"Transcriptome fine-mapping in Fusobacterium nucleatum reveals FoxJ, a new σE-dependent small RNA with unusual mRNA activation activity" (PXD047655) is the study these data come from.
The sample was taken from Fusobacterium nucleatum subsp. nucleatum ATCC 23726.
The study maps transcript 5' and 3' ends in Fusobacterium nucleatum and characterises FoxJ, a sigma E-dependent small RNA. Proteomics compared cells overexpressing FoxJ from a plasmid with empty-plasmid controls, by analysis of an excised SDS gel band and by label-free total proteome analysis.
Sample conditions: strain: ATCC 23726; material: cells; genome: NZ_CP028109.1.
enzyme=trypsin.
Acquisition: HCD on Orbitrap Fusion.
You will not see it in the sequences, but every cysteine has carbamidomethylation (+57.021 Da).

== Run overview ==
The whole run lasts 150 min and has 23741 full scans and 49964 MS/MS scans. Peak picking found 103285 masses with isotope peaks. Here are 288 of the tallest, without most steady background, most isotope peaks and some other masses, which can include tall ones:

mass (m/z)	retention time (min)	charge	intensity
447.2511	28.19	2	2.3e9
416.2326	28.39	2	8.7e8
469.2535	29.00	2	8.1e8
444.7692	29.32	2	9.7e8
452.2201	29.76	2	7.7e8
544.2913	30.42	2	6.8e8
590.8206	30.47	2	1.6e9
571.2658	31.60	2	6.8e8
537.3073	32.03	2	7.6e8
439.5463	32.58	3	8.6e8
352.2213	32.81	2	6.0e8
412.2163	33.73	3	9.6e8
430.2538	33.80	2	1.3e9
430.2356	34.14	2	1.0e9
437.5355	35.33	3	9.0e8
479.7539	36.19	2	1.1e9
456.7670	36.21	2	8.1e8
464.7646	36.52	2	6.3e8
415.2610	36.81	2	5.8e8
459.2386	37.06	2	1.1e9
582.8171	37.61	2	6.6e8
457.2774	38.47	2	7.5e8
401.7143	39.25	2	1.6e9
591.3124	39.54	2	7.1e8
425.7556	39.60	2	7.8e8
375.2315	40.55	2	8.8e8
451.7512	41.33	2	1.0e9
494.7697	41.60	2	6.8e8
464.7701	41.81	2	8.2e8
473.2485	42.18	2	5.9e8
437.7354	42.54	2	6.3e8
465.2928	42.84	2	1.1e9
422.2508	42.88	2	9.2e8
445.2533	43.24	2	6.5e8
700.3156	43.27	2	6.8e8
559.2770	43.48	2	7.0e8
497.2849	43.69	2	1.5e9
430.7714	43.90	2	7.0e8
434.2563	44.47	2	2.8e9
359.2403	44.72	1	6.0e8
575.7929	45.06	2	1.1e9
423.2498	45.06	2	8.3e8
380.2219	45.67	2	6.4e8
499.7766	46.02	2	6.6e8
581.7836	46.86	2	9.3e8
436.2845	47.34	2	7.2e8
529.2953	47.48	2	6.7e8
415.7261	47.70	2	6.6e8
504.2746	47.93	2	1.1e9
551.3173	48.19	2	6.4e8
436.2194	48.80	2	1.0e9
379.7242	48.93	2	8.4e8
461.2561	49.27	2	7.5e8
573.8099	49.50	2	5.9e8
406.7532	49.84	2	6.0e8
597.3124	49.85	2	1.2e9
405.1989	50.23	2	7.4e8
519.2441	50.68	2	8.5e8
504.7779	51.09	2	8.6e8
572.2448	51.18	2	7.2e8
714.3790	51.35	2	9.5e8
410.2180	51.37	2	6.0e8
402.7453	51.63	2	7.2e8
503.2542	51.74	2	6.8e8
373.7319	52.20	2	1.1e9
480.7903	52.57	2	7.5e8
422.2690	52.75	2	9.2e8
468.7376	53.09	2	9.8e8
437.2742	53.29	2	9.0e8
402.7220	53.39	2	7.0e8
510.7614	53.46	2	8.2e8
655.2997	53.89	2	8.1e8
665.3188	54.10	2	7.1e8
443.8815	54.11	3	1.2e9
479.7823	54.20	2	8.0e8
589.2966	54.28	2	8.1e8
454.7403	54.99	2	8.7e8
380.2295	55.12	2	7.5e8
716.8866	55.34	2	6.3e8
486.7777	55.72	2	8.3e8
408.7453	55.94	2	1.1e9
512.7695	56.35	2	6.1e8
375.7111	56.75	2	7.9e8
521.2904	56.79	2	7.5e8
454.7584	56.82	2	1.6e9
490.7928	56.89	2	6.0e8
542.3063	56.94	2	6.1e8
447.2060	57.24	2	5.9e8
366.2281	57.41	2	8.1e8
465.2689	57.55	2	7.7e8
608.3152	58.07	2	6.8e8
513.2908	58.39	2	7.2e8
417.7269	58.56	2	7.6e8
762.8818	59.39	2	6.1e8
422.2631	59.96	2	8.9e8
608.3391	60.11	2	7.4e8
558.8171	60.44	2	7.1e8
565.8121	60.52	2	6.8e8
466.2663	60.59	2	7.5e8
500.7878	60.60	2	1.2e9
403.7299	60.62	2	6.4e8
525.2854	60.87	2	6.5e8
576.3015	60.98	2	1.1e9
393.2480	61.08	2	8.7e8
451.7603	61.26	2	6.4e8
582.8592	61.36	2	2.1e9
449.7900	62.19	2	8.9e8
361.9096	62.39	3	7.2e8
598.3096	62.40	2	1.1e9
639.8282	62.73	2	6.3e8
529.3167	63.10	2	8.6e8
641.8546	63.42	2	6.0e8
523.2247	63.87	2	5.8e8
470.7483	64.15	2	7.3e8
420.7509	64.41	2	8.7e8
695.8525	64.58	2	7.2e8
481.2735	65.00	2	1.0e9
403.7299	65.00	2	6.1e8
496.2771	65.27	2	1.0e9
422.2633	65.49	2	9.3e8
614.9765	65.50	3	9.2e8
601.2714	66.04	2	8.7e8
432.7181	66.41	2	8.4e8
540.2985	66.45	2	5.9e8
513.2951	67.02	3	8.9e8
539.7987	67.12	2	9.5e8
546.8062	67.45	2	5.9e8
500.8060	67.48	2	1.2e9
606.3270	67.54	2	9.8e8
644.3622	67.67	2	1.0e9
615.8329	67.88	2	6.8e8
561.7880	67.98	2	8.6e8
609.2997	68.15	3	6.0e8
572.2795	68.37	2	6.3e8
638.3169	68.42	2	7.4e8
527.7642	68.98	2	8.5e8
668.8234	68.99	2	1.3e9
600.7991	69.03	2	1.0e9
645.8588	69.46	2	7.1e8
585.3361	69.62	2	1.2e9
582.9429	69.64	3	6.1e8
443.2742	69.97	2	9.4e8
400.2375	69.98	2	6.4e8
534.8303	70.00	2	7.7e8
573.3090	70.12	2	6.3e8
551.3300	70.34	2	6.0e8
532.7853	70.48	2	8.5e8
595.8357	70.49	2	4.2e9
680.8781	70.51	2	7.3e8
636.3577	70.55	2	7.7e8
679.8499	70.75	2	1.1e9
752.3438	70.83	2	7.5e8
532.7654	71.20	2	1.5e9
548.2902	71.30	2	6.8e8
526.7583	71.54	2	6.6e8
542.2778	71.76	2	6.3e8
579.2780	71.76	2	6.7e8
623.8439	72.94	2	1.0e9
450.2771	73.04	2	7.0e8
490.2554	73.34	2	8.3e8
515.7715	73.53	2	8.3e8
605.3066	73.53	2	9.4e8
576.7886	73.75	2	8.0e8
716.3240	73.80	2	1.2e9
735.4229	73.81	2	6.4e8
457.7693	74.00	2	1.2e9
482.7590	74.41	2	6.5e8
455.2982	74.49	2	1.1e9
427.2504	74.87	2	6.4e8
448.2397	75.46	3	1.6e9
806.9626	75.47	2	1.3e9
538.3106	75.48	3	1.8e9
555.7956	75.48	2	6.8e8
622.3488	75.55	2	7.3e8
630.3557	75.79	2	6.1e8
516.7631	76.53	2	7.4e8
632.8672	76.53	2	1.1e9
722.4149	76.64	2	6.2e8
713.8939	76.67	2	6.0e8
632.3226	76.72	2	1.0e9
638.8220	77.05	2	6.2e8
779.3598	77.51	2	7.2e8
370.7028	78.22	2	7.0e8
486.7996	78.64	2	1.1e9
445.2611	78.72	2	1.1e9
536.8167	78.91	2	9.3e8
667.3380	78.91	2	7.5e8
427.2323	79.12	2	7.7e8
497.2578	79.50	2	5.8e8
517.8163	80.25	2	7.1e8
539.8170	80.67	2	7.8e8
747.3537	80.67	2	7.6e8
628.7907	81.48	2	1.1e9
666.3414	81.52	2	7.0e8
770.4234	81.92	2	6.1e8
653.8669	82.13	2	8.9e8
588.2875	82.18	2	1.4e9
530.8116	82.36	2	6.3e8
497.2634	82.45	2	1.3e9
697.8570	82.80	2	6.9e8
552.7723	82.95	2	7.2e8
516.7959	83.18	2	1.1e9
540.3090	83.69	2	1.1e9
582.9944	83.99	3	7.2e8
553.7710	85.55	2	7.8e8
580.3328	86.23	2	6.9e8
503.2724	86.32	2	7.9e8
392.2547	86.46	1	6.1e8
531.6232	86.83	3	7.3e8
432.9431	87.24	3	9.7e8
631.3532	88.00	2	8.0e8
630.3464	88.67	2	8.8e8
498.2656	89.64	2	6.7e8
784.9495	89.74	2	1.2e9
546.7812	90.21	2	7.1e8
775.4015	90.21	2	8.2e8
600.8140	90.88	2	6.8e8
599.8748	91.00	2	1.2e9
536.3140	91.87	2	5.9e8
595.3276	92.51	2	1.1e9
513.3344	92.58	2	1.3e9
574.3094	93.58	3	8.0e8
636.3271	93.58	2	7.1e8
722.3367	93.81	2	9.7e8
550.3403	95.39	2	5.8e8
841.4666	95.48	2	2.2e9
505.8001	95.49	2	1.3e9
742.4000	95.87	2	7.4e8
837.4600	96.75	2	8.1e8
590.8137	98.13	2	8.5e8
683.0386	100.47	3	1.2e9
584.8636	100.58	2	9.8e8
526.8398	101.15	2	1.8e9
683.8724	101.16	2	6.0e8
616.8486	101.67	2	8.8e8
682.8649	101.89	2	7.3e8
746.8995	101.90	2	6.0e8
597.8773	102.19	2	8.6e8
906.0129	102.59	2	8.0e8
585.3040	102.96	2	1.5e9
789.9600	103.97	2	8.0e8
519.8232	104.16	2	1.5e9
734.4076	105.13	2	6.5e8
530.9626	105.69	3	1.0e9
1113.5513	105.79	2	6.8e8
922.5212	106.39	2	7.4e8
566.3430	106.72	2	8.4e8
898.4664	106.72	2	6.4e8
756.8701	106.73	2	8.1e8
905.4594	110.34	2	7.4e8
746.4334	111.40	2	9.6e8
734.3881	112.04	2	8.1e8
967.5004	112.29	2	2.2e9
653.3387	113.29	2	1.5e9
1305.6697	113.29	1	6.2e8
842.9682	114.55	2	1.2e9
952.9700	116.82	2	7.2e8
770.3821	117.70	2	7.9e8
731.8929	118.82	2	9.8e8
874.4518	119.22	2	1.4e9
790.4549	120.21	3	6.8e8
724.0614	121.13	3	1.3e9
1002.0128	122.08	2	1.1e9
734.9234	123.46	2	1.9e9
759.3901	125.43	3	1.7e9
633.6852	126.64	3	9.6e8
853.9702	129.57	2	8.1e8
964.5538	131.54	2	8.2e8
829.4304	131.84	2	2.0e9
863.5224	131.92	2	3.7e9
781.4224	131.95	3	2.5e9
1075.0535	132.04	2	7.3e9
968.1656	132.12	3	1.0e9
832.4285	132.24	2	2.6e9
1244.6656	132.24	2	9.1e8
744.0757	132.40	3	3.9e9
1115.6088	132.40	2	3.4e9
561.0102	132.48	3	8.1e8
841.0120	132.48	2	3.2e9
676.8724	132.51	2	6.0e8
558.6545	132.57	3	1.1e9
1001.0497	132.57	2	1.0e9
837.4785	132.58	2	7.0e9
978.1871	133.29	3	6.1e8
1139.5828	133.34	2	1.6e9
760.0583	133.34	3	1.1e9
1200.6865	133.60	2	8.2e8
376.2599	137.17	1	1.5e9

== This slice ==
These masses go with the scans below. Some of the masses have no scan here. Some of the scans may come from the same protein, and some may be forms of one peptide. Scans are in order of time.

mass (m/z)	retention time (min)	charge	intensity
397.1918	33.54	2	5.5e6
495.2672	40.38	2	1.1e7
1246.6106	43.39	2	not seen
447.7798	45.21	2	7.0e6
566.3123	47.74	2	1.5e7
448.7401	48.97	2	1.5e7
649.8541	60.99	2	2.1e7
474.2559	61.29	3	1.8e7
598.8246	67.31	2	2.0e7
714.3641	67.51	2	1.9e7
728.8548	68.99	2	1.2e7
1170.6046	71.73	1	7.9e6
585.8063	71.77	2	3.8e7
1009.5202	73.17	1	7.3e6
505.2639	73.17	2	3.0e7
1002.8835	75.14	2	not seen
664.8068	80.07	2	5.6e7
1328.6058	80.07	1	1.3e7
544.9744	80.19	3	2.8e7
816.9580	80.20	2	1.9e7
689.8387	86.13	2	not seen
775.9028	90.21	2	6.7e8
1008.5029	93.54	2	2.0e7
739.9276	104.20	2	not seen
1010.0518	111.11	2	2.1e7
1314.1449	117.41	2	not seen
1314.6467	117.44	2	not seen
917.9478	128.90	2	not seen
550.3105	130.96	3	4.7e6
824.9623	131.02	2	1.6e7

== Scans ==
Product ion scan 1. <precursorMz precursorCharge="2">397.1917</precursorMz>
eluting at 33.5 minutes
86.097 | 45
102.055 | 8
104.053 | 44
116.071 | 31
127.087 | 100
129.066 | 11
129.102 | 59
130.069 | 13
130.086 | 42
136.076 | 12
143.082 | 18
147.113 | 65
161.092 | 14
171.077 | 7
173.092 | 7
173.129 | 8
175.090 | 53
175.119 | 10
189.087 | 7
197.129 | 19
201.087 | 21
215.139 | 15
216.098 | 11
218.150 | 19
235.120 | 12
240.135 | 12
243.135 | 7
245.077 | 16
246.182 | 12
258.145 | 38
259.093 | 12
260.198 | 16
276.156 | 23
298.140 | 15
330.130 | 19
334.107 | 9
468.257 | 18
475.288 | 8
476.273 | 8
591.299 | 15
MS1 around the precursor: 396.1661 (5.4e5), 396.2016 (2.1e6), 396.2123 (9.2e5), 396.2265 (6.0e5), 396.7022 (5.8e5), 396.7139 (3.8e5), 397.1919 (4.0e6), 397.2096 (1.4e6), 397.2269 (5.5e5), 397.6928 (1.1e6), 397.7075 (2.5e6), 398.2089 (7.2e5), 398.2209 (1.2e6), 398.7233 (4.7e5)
Fragment assignments:
y1: 147.113
y2: 276.156
y4: 476.273
y5: 591.299
y1-H2O: 129.102
y1-NH3: 130.086
y2-H2O: 258.145
a2: 175.090
int. MDS: 334.107
imm. L/I: 86.097
imm. E: 102.055
imm. M: 104.053
Proposed peptides:
* AMDSIEK (prob. 95%)

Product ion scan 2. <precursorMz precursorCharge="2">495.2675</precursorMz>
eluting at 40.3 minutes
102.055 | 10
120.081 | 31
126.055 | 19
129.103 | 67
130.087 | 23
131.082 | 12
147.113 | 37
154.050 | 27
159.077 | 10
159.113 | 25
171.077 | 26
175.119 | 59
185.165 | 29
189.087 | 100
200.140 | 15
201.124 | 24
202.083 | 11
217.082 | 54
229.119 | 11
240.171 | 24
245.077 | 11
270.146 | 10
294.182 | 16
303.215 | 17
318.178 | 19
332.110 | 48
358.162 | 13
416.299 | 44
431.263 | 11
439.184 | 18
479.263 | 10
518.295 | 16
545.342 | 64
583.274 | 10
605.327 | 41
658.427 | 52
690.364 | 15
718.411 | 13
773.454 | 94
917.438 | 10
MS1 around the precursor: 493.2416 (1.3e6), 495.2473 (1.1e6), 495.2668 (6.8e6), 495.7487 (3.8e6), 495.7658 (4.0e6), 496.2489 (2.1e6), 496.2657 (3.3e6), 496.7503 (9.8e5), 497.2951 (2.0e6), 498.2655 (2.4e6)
Fragment assignments:
y1: 175.119
y2: 303.215
y3: 416.299
y4: 545.342
y5: 658.427
y6: 773.454
b2: 217.082
b3: 332.110
a2: 189.087
int. DL-CO: 201.124
int. DL: 229.119
int. ED: 245.077
int. EDL: 358.162
imm. E: 102.055
Proposed peptides:
* SEDLELKR (prob. 95%)
Likely interfering peptide: ASNLSSLGNK (2+), giving y1 147.113, b2 159.077, y3 318.178, y4 431.263, y5 518.295, y6 605.327, y7 718.411

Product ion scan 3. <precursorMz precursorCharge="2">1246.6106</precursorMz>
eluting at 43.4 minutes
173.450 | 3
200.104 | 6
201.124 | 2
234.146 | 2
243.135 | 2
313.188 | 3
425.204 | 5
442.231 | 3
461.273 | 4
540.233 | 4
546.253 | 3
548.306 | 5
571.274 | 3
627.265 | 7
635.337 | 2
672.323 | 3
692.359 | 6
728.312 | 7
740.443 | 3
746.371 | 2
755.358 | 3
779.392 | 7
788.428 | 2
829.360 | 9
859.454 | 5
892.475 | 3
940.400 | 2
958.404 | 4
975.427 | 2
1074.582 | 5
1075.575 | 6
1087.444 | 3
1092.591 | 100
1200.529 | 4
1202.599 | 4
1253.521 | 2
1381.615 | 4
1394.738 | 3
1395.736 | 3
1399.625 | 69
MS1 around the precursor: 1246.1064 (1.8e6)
Fragment assignments: no ion series assigned
Proposed peptides: unassigned

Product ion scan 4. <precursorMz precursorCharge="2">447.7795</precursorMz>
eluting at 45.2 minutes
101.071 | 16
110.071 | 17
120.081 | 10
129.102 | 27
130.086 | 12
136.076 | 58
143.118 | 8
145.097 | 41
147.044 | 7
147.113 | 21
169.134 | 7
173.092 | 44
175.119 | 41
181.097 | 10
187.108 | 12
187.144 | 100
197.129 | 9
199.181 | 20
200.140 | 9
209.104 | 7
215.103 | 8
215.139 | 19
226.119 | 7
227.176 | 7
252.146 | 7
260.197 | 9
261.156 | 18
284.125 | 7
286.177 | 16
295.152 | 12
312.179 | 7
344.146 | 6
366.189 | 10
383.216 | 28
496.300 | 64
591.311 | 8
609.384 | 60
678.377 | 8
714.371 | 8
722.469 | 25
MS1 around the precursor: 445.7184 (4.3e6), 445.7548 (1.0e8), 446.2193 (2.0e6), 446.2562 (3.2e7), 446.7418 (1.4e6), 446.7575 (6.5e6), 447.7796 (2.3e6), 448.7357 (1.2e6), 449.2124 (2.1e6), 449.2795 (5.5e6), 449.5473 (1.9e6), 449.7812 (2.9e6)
Fragment assignments:
y1: 175.119
y2: 312.179
y3: 383.216
y4: 496.300
y5: 609.384
y6: 722.469
b2: 173.092
b3: 286.177
y2-NH3: 295.152
y3-NH3: 366.189
a2: 145.097
int. II-CO: 199.181
int. AH: 209.104
int. II: 227.176
imm. H: 110.071
Proposed peptides:
* TAIIIAHR (prob. 99%)

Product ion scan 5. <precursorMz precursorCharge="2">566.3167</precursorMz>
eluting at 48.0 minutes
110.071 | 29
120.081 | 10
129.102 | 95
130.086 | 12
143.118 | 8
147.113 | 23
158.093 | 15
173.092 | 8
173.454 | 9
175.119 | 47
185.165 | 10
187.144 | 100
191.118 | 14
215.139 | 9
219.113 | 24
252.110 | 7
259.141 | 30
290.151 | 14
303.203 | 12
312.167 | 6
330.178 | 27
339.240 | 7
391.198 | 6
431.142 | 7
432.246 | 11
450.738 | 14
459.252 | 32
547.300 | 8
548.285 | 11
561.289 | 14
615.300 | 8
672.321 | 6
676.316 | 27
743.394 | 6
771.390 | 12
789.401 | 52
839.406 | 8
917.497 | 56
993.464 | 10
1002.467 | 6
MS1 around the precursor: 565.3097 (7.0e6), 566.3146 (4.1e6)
Fragment assignments:
y1: 147.113
y3: 303.203
y4: 432.246
y5: 561.289
y6: 676.316
y7: 789.401
y8: 917.497
y8 2+: 459.252
b2: 215.139
y1-H2O: 129.102
y1-NH3: 130.086
y7-H2O: 771.390
y8-NH3 2+: 450.738
a2: 187.144
int. DEEG: 431.142
Proposed peptides:
* TIKLDEEGVK (prob. 99%)

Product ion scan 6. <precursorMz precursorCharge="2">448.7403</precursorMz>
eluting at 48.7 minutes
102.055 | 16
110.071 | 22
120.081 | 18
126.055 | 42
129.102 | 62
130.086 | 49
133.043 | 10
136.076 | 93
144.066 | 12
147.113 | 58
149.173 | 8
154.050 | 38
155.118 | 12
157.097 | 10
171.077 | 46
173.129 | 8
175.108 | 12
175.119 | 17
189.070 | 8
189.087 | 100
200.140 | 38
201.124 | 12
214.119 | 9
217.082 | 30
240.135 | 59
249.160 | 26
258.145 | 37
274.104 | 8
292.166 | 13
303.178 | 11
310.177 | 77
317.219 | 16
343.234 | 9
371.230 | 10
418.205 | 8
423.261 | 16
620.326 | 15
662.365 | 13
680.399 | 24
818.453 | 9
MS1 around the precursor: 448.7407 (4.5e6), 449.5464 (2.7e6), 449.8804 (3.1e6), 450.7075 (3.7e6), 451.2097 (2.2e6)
Fragment assignments:
y1: 147.113
y2: 310.177
y3: 423.261
y6: 680.399
b2: 217.082
b3: 274.104
y1-H2O: 129.102
y1-NH3: 130.086
y2-H2O: 292.166
a2: 189.087
int. SL-CO: 173.129
int. SL: 201.124
int. GSL-H2O: 240.135
int. GSL: 258.145
int. GSLI: 371.230
imm. E: 102.055
imm. Y: 136.076
Proposed peptides:
* SEGSLIYK (prob. 99%)

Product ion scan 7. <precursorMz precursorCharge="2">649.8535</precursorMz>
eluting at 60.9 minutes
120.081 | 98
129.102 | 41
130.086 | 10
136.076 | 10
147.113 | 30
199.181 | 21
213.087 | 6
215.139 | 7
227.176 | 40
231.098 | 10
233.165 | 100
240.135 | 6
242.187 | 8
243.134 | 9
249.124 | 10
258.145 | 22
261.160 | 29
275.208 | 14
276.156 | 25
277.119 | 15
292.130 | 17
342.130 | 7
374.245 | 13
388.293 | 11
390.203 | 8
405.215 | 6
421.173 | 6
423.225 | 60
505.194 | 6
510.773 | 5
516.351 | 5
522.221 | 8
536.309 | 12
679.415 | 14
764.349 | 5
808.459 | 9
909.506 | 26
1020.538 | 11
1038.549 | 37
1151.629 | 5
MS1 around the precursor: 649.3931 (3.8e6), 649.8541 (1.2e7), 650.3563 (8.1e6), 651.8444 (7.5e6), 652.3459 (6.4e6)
Fragment assignments:
y1: 147.113
y2: 275.208
y3: 388.293
y4: 516.351
y5: 679.415
y6: 808.459
y7: 909.506
y8: 1038.549
y9: 1151.629
b2: 261.160
b3: 390.203
y1-H2O: 129.102
y1-NH3: 130.086
y8-H2O: 1020.538
y8-H2O 2+: 510.773
a2: 233.165
int. ET-H2O: 213.087
int. LE-CO: 215.139
int. ET: 231.098
int. LK: 242.187
int. LE: 243.134
int. YQ: 292.130
int. YQL: 405.215
int. EYQ: 421.173
int. TEYQ: 522.221
imm. F: 120.081
imm. Y: 136.076
Proposed peptides:
* FLETEYQLKK (prob. 99%)

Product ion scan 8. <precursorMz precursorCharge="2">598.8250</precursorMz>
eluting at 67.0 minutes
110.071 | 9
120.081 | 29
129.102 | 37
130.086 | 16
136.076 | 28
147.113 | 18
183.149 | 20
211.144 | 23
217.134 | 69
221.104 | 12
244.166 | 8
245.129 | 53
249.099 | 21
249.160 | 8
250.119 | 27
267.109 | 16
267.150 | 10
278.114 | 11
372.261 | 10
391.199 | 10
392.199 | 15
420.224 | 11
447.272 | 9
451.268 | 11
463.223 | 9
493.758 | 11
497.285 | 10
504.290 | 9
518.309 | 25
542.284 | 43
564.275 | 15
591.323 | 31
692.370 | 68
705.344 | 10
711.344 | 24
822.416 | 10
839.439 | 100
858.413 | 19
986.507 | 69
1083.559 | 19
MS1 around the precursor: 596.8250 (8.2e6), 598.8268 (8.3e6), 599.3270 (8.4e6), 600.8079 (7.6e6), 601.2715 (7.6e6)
Fragment assignments:
y1: 147.113
y4: 504.290
y5: 591.323
y6: 692.370
y7: 839.439
y7 2+: 420.224
y8: 986.507
y8 2+: 493.758
y9: 1083.559
y9 2+: 542.284
b2: 211.144
y1-H2O: 129.102
y1-NH3: 130.086
y7-NH3: 822.416
a2: 183.149
int. PF-CO: 217.134
int. PF: 245.129
int. PFF: 392.199
imm. F: 120.081
Proposed peptides:
* IPFFTSSNRK (prob. 99%)

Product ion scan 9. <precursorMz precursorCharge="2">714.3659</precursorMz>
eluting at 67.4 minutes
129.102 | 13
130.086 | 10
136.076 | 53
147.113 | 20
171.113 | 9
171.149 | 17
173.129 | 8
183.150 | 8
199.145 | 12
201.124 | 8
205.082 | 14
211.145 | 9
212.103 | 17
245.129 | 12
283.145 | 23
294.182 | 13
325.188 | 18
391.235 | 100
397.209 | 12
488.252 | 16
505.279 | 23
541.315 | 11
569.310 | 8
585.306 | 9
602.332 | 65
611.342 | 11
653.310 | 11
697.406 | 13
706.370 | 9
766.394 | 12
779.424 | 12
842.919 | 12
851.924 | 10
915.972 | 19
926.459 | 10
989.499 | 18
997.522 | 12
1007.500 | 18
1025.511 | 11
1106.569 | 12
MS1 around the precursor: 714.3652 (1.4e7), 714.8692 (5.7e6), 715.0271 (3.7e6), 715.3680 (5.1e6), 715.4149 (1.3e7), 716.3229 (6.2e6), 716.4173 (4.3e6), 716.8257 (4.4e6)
Fragment assignments:
y1: 147.113
y3: 397.209
y5: 611.342
y9: 997.522
b2: 201.124
y1-H2O: 129.102
y1-NH3: 130.086
a2: 173.129
imm. Y: 136.076
Proposed peptides:
* ISTEDATVTISYK (prob. 90%)

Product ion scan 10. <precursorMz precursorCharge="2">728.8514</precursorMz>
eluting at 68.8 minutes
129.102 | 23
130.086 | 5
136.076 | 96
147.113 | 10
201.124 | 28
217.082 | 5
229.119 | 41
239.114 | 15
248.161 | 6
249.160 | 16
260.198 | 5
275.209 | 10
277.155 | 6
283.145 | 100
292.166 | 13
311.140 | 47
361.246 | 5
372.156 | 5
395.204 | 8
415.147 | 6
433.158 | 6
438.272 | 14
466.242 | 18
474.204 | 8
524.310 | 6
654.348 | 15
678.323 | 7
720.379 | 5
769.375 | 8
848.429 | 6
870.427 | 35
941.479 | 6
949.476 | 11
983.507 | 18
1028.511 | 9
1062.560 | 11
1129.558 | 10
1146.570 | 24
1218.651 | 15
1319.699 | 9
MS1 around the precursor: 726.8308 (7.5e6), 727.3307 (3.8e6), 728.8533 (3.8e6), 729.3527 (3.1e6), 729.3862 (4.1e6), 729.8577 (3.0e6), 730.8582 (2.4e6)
Fragment assignments:
y1: 147.113
y2: 275.209
y3: 438.272
y5: 654.348
y6: 769.375
y7: 870.427
y8: 983.507
y9: 1146.570
b2: 311.140
b3: 474.204
y1-H2O: 129.102
y1-NH3: 130.086
a2: 283.145
int. TD: 217.082
int. YL-CO: 249.160
int. YL: 277.155
int. YK: 292.166
int. TDSE: 433.158
imm. Y: 136.076
Proposed peptides:
* YFYLTDSEYKK (prob. 99%)

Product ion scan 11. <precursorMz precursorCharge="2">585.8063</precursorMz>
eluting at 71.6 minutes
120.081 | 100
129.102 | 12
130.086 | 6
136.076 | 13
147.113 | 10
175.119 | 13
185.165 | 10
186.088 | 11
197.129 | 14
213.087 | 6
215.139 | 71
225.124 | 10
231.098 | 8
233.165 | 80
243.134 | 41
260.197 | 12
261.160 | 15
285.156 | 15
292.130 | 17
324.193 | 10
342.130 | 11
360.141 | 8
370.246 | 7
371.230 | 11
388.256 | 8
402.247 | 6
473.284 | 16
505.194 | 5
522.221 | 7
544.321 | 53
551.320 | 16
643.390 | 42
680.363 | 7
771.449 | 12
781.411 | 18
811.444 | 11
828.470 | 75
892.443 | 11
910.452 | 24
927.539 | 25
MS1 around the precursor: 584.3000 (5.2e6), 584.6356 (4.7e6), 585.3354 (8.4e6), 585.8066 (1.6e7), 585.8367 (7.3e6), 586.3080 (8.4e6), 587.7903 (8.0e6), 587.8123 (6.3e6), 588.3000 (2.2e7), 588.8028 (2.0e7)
Against scan 7, this peptide measures about 128.09 Da lighter. Recurring here: scan 7's b2 and y1. Moved by the same mass: that scan's y3 to 260.197 (y2 here), y4 to 388.256 (y3 here), y5 to 551.320 (y4 here), y6 to 680.363 (y5 here), y7 to 781.411 (y6 here).
Fragment assignments:
y1: 147.113
y2: 260.197
y3: 388.256
y4: 551.320
y5: 680.363
y6: 781.411
y7: 910.452
b2: 261.160
y1-H2O: 129.102
y1-NH3: 130.086
y3-H2O: 370.246
y3-NH3: 371.230
y7-H2O: 892.443
a2: 233.165
int. ETE-H2O: 342.130
int. ETE: 360.141
int. TEYQ: 522.221
imm. F: 120.081
imm. Y: 136.076
Proposed peptides:
* FLETEYQLK (prob. 99%)

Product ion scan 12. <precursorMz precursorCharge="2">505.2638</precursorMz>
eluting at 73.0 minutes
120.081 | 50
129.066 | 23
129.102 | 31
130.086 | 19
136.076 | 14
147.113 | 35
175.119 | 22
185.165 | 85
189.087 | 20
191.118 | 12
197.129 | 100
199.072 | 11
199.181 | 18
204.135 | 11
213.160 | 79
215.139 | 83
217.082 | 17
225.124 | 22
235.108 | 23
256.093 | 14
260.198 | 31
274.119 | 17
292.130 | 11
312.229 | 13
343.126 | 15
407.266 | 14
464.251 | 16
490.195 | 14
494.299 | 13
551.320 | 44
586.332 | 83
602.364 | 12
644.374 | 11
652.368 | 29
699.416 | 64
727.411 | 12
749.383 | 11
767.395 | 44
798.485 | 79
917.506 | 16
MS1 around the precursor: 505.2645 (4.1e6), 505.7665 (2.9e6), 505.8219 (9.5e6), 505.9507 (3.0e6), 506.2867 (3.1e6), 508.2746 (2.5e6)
Fragment assignments:
y1: 147.113
y2: 260.198
y3: 407.266
y4: 494.299
y5: 551.320
y6: 652.368
y7: 767.395
y1-H2O: 129.102
y1-NH3: 130.086
y7-H2O: 749.383
b2-H2O: 225.124
a2: 215.139
int. GSF-H2O: 274.119
int. GSF: 292.130
imm. F: 120.081
Proposed peptides:
* EIDTGSFLK (prob. 99%)

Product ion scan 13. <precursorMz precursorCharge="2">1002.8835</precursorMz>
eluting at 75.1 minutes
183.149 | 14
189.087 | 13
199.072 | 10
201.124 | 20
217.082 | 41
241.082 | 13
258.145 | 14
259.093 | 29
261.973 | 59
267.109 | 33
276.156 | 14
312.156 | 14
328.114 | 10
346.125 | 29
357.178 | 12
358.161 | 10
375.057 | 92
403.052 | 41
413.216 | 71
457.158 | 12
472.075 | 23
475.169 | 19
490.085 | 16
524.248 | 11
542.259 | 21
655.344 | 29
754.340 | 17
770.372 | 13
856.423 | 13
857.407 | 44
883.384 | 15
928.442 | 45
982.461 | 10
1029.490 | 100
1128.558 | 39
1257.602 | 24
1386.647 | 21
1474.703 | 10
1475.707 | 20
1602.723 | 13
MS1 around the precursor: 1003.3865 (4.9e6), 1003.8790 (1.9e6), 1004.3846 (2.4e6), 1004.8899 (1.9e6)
Fragment assignments: no ion series assigned
Proposed peptides: no reliable match

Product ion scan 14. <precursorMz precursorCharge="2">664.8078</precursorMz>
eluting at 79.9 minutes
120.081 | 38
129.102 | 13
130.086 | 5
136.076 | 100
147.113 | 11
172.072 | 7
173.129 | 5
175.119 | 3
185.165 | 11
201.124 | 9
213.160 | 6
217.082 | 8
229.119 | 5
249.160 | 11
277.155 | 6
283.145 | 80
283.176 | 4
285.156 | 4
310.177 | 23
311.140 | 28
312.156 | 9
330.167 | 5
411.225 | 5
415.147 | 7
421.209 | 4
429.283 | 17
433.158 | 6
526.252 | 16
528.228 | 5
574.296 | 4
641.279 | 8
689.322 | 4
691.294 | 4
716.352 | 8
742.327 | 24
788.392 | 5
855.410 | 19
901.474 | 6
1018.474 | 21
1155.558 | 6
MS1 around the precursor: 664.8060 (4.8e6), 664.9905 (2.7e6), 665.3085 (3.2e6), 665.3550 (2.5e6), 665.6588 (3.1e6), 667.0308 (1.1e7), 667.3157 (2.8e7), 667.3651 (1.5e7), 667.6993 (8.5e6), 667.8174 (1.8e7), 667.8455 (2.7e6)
Against scan 10, this peptide measures about 128.09 Da lighter. The peaks in common include scan 10's b2 and y1. Moved by the same mass: scan 10's y3 to 310.177 (y2 here), y5 to 526.252 (y4 here), y6 to 641.279 (y5 here), y7 to 742.327 (y6 here), y8 to 855.410 (y7 here).
Fragment assignments:
y1: 147.113
y2: 310.177
y4: 526.252
y5: 641.279
y6: 742.327
y7: 855.410
y8: 1018.474
b2: 311.140
y1-H2O: 129.102
y1-NH3: 130.086
y3-H2O: 421.209
a2: 283.145
int. TD: 217.082
int. YL-CO: 249.160
int. YL: 277.155
int. LTD-H2O: 312.156
int. LTD: 330.167
int. TDSE: 433.158
imm. F: 120.081
imm. Y: 136.076
Proposed peptides:
* YFYLTDSEYK (prob. 99%)

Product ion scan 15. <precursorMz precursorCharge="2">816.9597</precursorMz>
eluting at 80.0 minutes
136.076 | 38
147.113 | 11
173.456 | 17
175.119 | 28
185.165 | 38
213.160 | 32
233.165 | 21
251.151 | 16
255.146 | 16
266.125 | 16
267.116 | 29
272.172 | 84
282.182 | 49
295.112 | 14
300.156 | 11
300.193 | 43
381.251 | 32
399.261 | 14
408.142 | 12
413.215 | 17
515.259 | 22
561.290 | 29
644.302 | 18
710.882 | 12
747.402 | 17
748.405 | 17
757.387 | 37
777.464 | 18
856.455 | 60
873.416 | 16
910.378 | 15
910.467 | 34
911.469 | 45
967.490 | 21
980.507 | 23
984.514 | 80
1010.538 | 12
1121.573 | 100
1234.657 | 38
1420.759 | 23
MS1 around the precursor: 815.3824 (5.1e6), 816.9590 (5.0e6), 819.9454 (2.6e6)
Fragment assignments:
y1: 175.119
y2: 272.172
y4: 515.259
y5: 644.302
y6: 757.387
y7: 856.455
y8: 984.514
y9: 1121.573
y9 2+: 561.290
y10: 1234.657
y12: 1420.759
y12 2+: 710.882
b2: 213.160
b3: 300.193
b4: 399.261
b7: 777.464
y2-NH3: 255.146
y8-NH3: 967.490
b3-H2O: 282.182
b4-H2O: 381.251
a2: 185.165
int. LH: 251.151
int. HQ: 266.125
Proposed peptides:
* VISVLHQVIENEPR (prob. 99%)

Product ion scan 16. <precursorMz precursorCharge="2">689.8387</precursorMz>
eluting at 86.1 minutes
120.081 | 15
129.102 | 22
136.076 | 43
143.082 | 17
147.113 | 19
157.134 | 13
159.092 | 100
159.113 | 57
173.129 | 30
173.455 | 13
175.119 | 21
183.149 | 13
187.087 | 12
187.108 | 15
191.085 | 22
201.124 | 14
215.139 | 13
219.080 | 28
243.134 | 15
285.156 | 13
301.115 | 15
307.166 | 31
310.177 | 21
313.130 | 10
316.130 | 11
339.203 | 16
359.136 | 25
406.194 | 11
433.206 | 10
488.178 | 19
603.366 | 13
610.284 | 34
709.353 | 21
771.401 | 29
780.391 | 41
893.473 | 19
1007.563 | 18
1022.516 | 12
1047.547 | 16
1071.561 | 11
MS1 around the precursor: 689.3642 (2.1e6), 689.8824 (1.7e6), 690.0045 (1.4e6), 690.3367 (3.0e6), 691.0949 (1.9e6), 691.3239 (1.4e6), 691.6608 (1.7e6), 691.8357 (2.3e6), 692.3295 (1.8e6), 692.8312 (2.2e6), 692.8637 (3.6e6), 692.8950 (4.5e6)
Fragment assignments:
y1: 147.113
y4: 433.206
y7: 771.401
b2: 219.080
y1-H2O: 129.102
y2-NH3: 187.108
a2: 191.085
imm. F: 120.081
Proposed peptides:
* SMIEFPIQNDGK (prob. 90%)
Likely interfering peptide: NGWEIAVGNEYK (2+), giving y2 310.177, y5 610.284, y6 709.353, y7 780.391, y8 893.473, y9 1022.516

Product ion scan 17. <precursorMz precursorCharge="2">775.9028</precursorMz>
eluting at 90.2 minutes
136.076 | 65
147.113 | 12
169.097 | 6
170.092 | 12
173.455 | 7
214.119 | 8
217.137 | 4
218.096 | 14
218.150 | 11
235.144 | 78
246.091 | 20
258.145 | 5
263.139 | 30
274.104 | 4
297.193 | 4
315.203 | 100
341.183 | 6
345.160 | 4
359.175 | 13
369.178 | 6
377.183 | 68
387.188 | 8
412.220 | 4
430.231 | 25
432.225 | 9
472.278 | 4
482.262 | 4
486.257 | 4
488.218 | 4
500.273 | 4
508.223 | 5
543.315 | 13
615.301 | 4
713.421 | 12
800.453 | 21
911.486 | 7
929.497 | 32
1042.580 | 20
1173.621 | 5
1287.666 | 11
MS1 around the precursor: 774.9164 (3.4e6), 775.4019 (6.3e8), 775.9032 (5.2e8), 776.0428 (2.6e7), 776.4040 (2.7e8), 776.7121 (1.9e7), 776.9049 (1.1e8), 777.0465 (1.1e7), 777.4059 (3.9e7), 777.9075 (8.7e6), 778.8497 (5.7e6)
Fragment assignments:
y1: 147.113
y2: 218.150
y3: 315.203
y4: 430.231
y5: 543.315
y7: 713.421
y8: 800.453
y9: 929.497
y10: 1042.580
y11: 1173.621
y12: 1287.666
b2: 263.139
b3: 377.183
b4: 508.223
y3-H2O: 297.193
y4-H2O: 412.220
y9-H2O: 911.486
b3-H2O: 359.175
a2: 235.144
int. PA: 169.097
int. VN: 214.119
int. NM-CO: 218.096
int. NM: 246.091
int. SGI: 258.145
int. ESG: 274.104
int. VNM: 345.160
int. IESG: 387.188
int. NMIE: 488.218
imm. Y: 136.076
Proposed peptides:
* YVNMIESGIIDPAK selected as M+1 (prob. 90%)

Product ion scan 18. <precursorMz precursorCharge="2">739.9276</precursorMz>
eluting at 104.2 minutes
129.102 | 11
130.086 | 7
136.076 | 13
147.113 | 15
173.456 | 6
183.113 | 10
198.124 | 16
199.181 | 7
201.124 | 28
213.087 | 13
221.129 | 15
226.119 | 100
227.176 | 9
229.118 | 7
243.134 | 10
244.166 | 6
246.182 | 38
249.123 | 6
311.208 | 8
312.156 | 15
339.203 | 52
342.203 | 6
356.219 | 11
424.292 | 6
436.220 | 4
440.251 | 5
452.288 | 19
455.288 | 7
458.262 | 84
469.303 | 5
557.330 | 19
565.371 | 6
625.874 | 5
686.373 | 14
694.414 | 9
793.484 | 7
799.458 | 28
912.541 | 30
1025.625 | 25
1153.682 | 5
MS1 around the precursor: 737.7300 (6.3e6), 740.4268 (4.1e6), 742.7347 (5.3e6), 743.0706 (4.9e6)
Fragment assignments:
y1: 147.113
y2: 246.182
y4: 458.262
y5: 557.330
y6: 686.373
y7: 799.458
y8: 912.541
y9: 1025.625
y10: 1153.682
y11 2+: 625.874
b2: 229.118
b7: 793.484
y1-H2O: 129.102
y1-NH3: 130.086
y4-H2O: 440.251
b4-H2O: 436.220
a2: 201.124
int. PQ-CO: 198.124
int. II-CO: 199.181
int. PD: 213.087
int. PQ: 226.119
int. II: 227.176
int. LE: 243.134
int. VPD: 312.156
int. PQI: 339.203
int. LEV: 342.203
int. ILE: 356.219
int. PQII: 452.288
int. ILEV: 455.288
int. IILE: 469.303
int. PQIIL: 565.371
int. PQIILE: 694.414
Proposed peptides:
* EVPQIILEVPDVK (prob. 99%)

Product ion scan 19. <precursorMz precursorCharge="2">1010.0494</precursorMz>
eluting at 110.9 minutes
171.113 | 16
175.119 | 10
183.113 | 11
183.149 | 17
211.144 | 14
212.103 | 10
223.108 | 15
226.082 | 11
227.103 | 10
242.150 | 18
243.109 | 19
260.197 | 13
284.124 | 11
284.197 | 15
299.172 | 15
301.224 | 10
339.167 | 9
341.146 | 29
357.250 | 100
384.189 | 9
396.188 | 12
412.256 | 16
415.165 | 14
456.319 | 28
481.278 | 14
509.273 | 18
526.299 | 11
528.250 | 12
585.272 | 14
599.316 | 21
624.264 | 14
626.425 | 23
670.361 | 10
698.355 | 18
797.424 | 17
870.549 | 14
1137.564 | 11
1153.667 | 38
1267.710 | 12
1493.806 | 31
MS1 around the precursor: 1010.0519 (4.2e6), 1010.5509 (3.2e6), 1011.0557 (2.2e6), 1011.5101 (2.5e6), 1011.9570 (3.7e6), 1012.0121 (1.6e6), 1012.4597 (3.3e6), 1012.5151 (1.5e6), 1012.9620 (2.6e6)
Fragment assignments:
y2: 260.197
y3: 357.250
y4: 456.319
y6: 626.425
y8: 870.549
y11: 1153.667
y12: 1267.710
y14: 1493.806
b2: 171.113
b3: 284.197
b4: 412.256
b5: 526.299
b5-NH3: 509.273
int. PL-CO: 183.149
int. PL: 211.144
int. NP: 212.103
int. PE: 227.103
int. LQ: 242.150
int. QN: 243.109
int. PAD: 284.124
int. GLQ: 299.172
int. NPE: 341.146
int. PADM: 415.165
int. PADMI: 528.250
int. PADMIG: 585.272
int. PENPAD: 624.264
Proposed peptides:
* IGLQNPENPADMIGIVPLK (prob. 99%)

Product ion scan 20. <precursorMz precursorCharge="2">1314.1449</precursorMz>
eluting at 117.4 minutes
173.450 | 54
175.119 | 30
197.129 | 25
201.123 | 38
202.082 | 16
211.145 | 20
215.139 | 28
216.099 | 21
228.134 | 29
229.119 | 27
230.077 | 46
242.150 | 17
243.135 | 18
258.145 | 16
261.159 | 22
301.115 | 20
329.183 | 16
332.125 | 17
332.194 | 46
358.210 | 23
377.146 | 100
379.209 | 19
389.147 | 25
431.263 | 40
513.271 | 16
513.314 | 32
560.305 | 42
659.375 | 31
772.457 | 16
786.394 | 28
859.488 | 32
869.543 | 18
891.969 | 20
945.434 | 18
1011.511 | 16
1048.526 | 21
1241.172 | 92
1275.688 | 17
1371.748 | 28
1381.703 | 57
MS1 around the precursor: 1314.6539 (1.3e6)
Fragment assignments:
y3: 332.194
y4: 431.263
y5: 560.305
y6: 659.375
y7: 772.457
y8: 859.488
y12: 1275.688
b2: 230.077
b3: 377.146
y2-NH3: 258.145
a2: 202.082
int. TGG: 216.099
int. LTGG: 329.183
Proposed peptides:
* NDFLTGGFLDGTNDSTLSIVEVGQK (prob. 90%)

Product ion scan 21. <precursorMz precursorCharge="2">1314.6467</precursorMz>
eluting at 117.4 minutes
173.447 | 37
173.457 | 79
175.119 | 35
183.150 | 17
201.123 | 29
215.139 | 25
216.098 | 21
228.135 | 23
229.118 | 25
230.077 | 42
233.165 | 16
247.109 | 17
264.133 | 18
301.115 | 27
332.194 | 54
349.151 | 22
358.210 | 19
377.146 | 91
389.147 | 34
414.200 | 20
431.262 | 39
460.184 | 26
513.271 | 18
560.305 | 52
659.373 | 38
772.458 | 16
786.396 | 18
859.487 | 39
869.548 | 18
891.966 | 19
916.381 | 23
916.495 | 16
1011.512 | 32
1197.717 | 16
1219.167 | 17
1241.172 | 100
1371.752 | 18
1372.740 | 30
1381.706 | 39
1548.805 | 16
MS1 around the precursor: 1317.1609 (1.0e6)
Fragment assignments:
y3: 332.194
y4: 431.262
y5: 560.305
y6: 659.373
y7: 772.458
y8: 859.487
b2: 230.077
b3: 377.146
a3: 349.151
int. TGG: 216.098
int. EVGQ: 414.200
Proposed peptides:
* NDFLTGGFLDGTNDSTLSIVEVGQK selected as M+1 (prob. 85%)

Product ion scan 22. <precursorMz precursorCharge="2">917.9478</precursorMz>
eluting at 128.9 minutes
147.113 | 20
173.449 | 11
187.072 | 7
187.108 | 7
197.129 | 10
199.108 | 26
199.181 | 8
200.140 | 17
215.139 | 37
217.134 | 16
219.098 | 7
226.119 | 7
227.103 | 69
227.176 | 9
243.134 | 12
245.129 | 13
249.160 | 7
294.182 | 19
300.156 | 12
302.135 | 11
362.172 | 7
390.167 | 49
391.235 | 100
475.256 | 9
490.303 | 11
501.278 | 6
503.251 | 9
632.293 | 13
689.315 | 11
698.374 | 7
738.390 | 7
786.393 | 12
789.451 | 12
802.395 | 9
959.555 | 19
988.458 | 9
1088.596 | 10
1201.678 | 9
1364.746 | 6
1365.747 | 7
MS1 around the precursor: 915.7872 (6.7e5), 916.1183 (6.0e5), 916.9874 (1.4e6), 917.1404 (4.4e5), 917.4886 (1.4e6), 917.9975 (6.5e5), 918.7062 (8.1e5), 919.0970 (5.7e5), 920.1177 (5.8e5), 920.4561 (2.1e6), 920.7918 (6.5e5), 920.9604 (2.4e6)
Fragment assignments: no ion series assigned
Proposed peptides: no reliable match
Several fragments fit a peptide of similar m/z: EIPEYLEGIGELVPFK (2+), giving y1 147.113, b2 243.134, y2 294.182, y3 391.235, y4 490.303, b5 632.293, y7 789.451, y9 959.555, y10 1088.596, y11 1201.678, y12 1364.746

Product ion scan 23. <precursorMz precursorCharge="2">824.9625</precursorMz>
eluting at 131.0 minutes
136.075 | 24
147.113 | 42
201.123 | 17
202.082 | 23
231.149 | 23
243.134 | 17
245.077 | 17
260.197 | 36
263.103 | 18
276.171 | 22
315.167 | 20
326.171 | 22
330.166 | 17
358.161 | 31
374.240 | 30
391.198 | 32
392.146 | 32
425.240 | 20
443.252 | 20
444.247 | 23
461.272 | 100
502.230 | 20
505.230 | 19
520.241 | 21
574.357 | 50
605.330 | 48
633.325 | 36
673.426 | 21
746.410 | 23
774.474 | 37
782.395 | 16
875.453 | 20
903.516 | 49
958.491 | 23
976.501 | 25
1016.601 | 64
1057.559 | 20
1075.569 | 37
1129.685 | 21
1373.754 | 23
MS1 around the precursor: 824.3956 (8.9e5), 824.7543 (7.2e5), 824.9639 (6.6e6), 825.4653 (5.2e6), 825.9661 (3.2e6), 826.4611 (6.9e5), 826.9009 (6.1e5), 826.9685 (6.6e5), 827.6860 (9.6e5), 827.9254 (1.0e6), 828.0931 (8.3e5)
Fragment assignments:
y1: 147.113
y2: 260.197
y3: 374.240
y4: 461.272
y5: 574.357
y6: 673.426
y7: 774.474
y8: 903.516
y9: 1016.601
y10: 1129.685
y12: 1373.754
b2: 276.171
b3: 391.198
b4: 520.241
b5: 633.325
b6: 746.410
b7: 875.453
b8: 976.501
b9: 1075.569
y4-NH3: 444.247
y8-H2O 2+: 443.252
b4-H2O: 502.230
b8-H2O: 958.491
b9-H2O: 1057.559
a5: 605.330
int. TV: 201.123
int. SN: 202.082
int. EI: 243.134
int. DE: 245.077
int. FD: 263.103
int. ISN: 315.167
int. ETV: 330.166
int. DEI: 358.161
int. FDE: 392.146
int. FDEI: 505.230
Proposed peptides:
* KFDEIIETVISNLK (prob. 99%)

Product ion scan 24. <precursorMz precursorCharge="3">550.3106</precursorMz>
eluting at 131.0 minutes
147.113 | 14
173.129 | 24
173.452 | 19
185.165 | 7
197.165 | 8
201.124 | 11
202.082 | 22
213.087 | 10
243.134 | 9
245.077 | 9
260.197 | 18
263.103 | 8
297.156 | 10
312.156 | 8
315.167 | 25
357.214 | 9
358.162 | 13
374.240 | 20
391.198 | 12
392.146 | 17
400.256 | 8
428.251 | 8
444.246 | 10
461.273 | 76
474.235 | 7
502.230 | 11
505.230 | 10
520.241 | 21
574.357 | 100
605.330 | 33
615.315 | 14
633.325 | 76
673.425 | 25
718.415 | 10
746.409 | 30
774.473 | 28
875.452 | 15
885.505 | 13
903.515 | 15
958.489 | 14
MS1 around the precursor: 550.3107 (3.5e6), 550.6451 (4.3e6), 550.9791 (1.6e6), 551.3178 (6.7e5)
Same neutral mass as scan 23, at another charge and at about the same time. Shared peaks include that scan's y1, y2, y3, y4, y5, y6, y7 and y8.
Fragment assignments:
y1: 147.113
y2: 260.197
y3: 374.240
y4: 461.273
y5: 574.357
y6: 673.425
y7: 774.473
y8: 903.515
b3: 391.198
b4: 520.241
b5: 633.325
b6: 746.409
b7: 875.452
y3-NH3: 357.214
y4-NH3: 444.246
y8-H2O: 885.505
b4-H2O: 502.230
b5-H2O: 615.315
b8-H2O: 958.489
a5: 605.330
a6: 718.415
int. TV-CO: 173.129
int. TV: 201.124
int. SN: 202.082
int. EI: 243.134
int. DE: 245.077
int. FD: 263.103
int. ISN-H2O: 297.156
int. ISN: 315.167
int. DEI: 358.162
int. FDE: 392.146
int. ISNL: 428.251
int. FDEI: 505.230
Proposed peptides:
* KFDEIIETVISNLK (prob. 99%)

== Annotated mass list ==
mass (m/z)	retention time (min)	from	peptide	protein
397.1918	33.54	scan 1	AMDSIEK	FAD:protein FMN transferase (D5RF58)
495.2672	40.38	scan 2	SEDLELKR	Uncharacterized protein (D5RAZ8)
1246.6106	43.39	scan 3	not assigned	-
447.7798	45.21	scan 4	TAIIIAHR	ABC transporter, ATP-binding protein (D5RAM2)
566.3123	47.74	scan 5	TIKLDEEGVK	FAD:protein FMN transferase (D5RF58)
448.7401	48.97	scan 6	SEGSLIYK	FAD:protein FMN transferase (D5RF58)
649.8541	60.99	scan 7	FLETEYQLKK	Uncharacterized protein (D5RAZ8)
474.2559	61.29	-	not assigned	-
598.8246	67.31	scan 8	IPFFTSSNRK	Uncharacterized protein (D5RAZ8)
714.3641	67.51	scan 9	ISTEDATVTISYK	Uncharacterized protein (D5RAZ8)
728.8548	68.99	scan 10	YFYLTDSEYKK	Uncharacterized protein (D5RAZ8)
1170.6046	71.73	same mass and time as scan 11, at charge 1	FLETEYQLK	Uncharacterized protein (D5RAZ8)
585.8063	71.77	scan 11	FLETEYQLK	Uncharacterized protein (D5RAZ8)
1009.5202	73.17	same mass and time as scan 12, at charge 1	EIDTGSFLK	FAD:protein FMN transferase (D5RF58)
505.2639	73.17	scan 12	EIDTGSFLK	FAD:protein FMN transferase (D5RF58)
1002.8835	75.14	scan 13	not assigned	-
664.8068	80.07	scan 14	YFYLTDSEYK	Uncharacterized protein (D5RAZ8)
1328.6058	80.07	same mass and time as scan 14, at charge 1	YFYLTDSEYK	Uncharacterized protein (D5RAZ8)
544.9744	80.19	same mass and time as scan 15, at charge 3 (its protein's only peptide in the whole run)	VISVLHQVIENEPR	Transporter, small conductance mechanosensitive ion channel MscS family protein (D5RAM7) (rests on one peptide)
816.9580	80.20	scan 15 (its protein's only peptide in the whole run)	VISVLHQVIENEPR	Transporter, small conductance mechanosensitive ion channel MscS family protein (D5RAM7) (rests on one peptide)
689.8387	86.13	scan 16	SMIEFPIQNDGK	ABC transporter, ATP-binding protein (D5RAM2)
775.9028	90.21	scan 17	YVNMIESGIIDPAK selected as M+1	groEL
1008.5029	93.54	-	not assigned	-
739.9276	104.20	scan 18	EVPQIILEVPDVK	Uncharacterized protein (D5RAZ8)
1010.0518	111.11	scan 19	IGLQNPENPADMIGIVPLK	FAD:protein FMN transferase (D5RF58)
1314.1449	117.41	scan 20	NDFLTGGFLDGTNDSTLSIVEVGQK	Uncharacterized protein (D5RAZ8)
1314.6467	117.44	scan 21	NDFLTGGFLDGTNDSTLSIVEVGQK selected as M+1	Uncharacterized protein (D5RAZ8)
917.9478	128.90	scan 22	not assigned	-
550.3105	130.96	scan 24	KFDEIIETVISNLK	Uncharacterized protein (D5RAZ8)
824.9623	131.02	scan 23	KFDEIIETVISNLK	Uncharacterized protein (D5RAZ8)

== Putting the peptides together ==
- Scans 1, 5, 6, 12 and 19: 5 peptides of FAD:protein FMN transferase (HMPREF0397_1843, D5RF58). These scans cover residues 53-59, 75-82, 90-99, 174-182 and 223-241 of its 339 residues.
- Scans 2, 7, 8, 9, 10, 11, 14, 18, 20, 21, 23 and 24: 10 peptides of Uncharacterized protein (HMPREF0397_0383, D5RAZ8). These scans cover residues 6-15, 75-111, 113-148, 150-157 and 263-275 of its 318 residues.
- Scans 4 and 16: 2 peptides of ABC transporter, ATP-binding protein (HMPREF0397_0257, D5RAM2). These scans cover residues 322-333 and 529-536 of its 578 residues.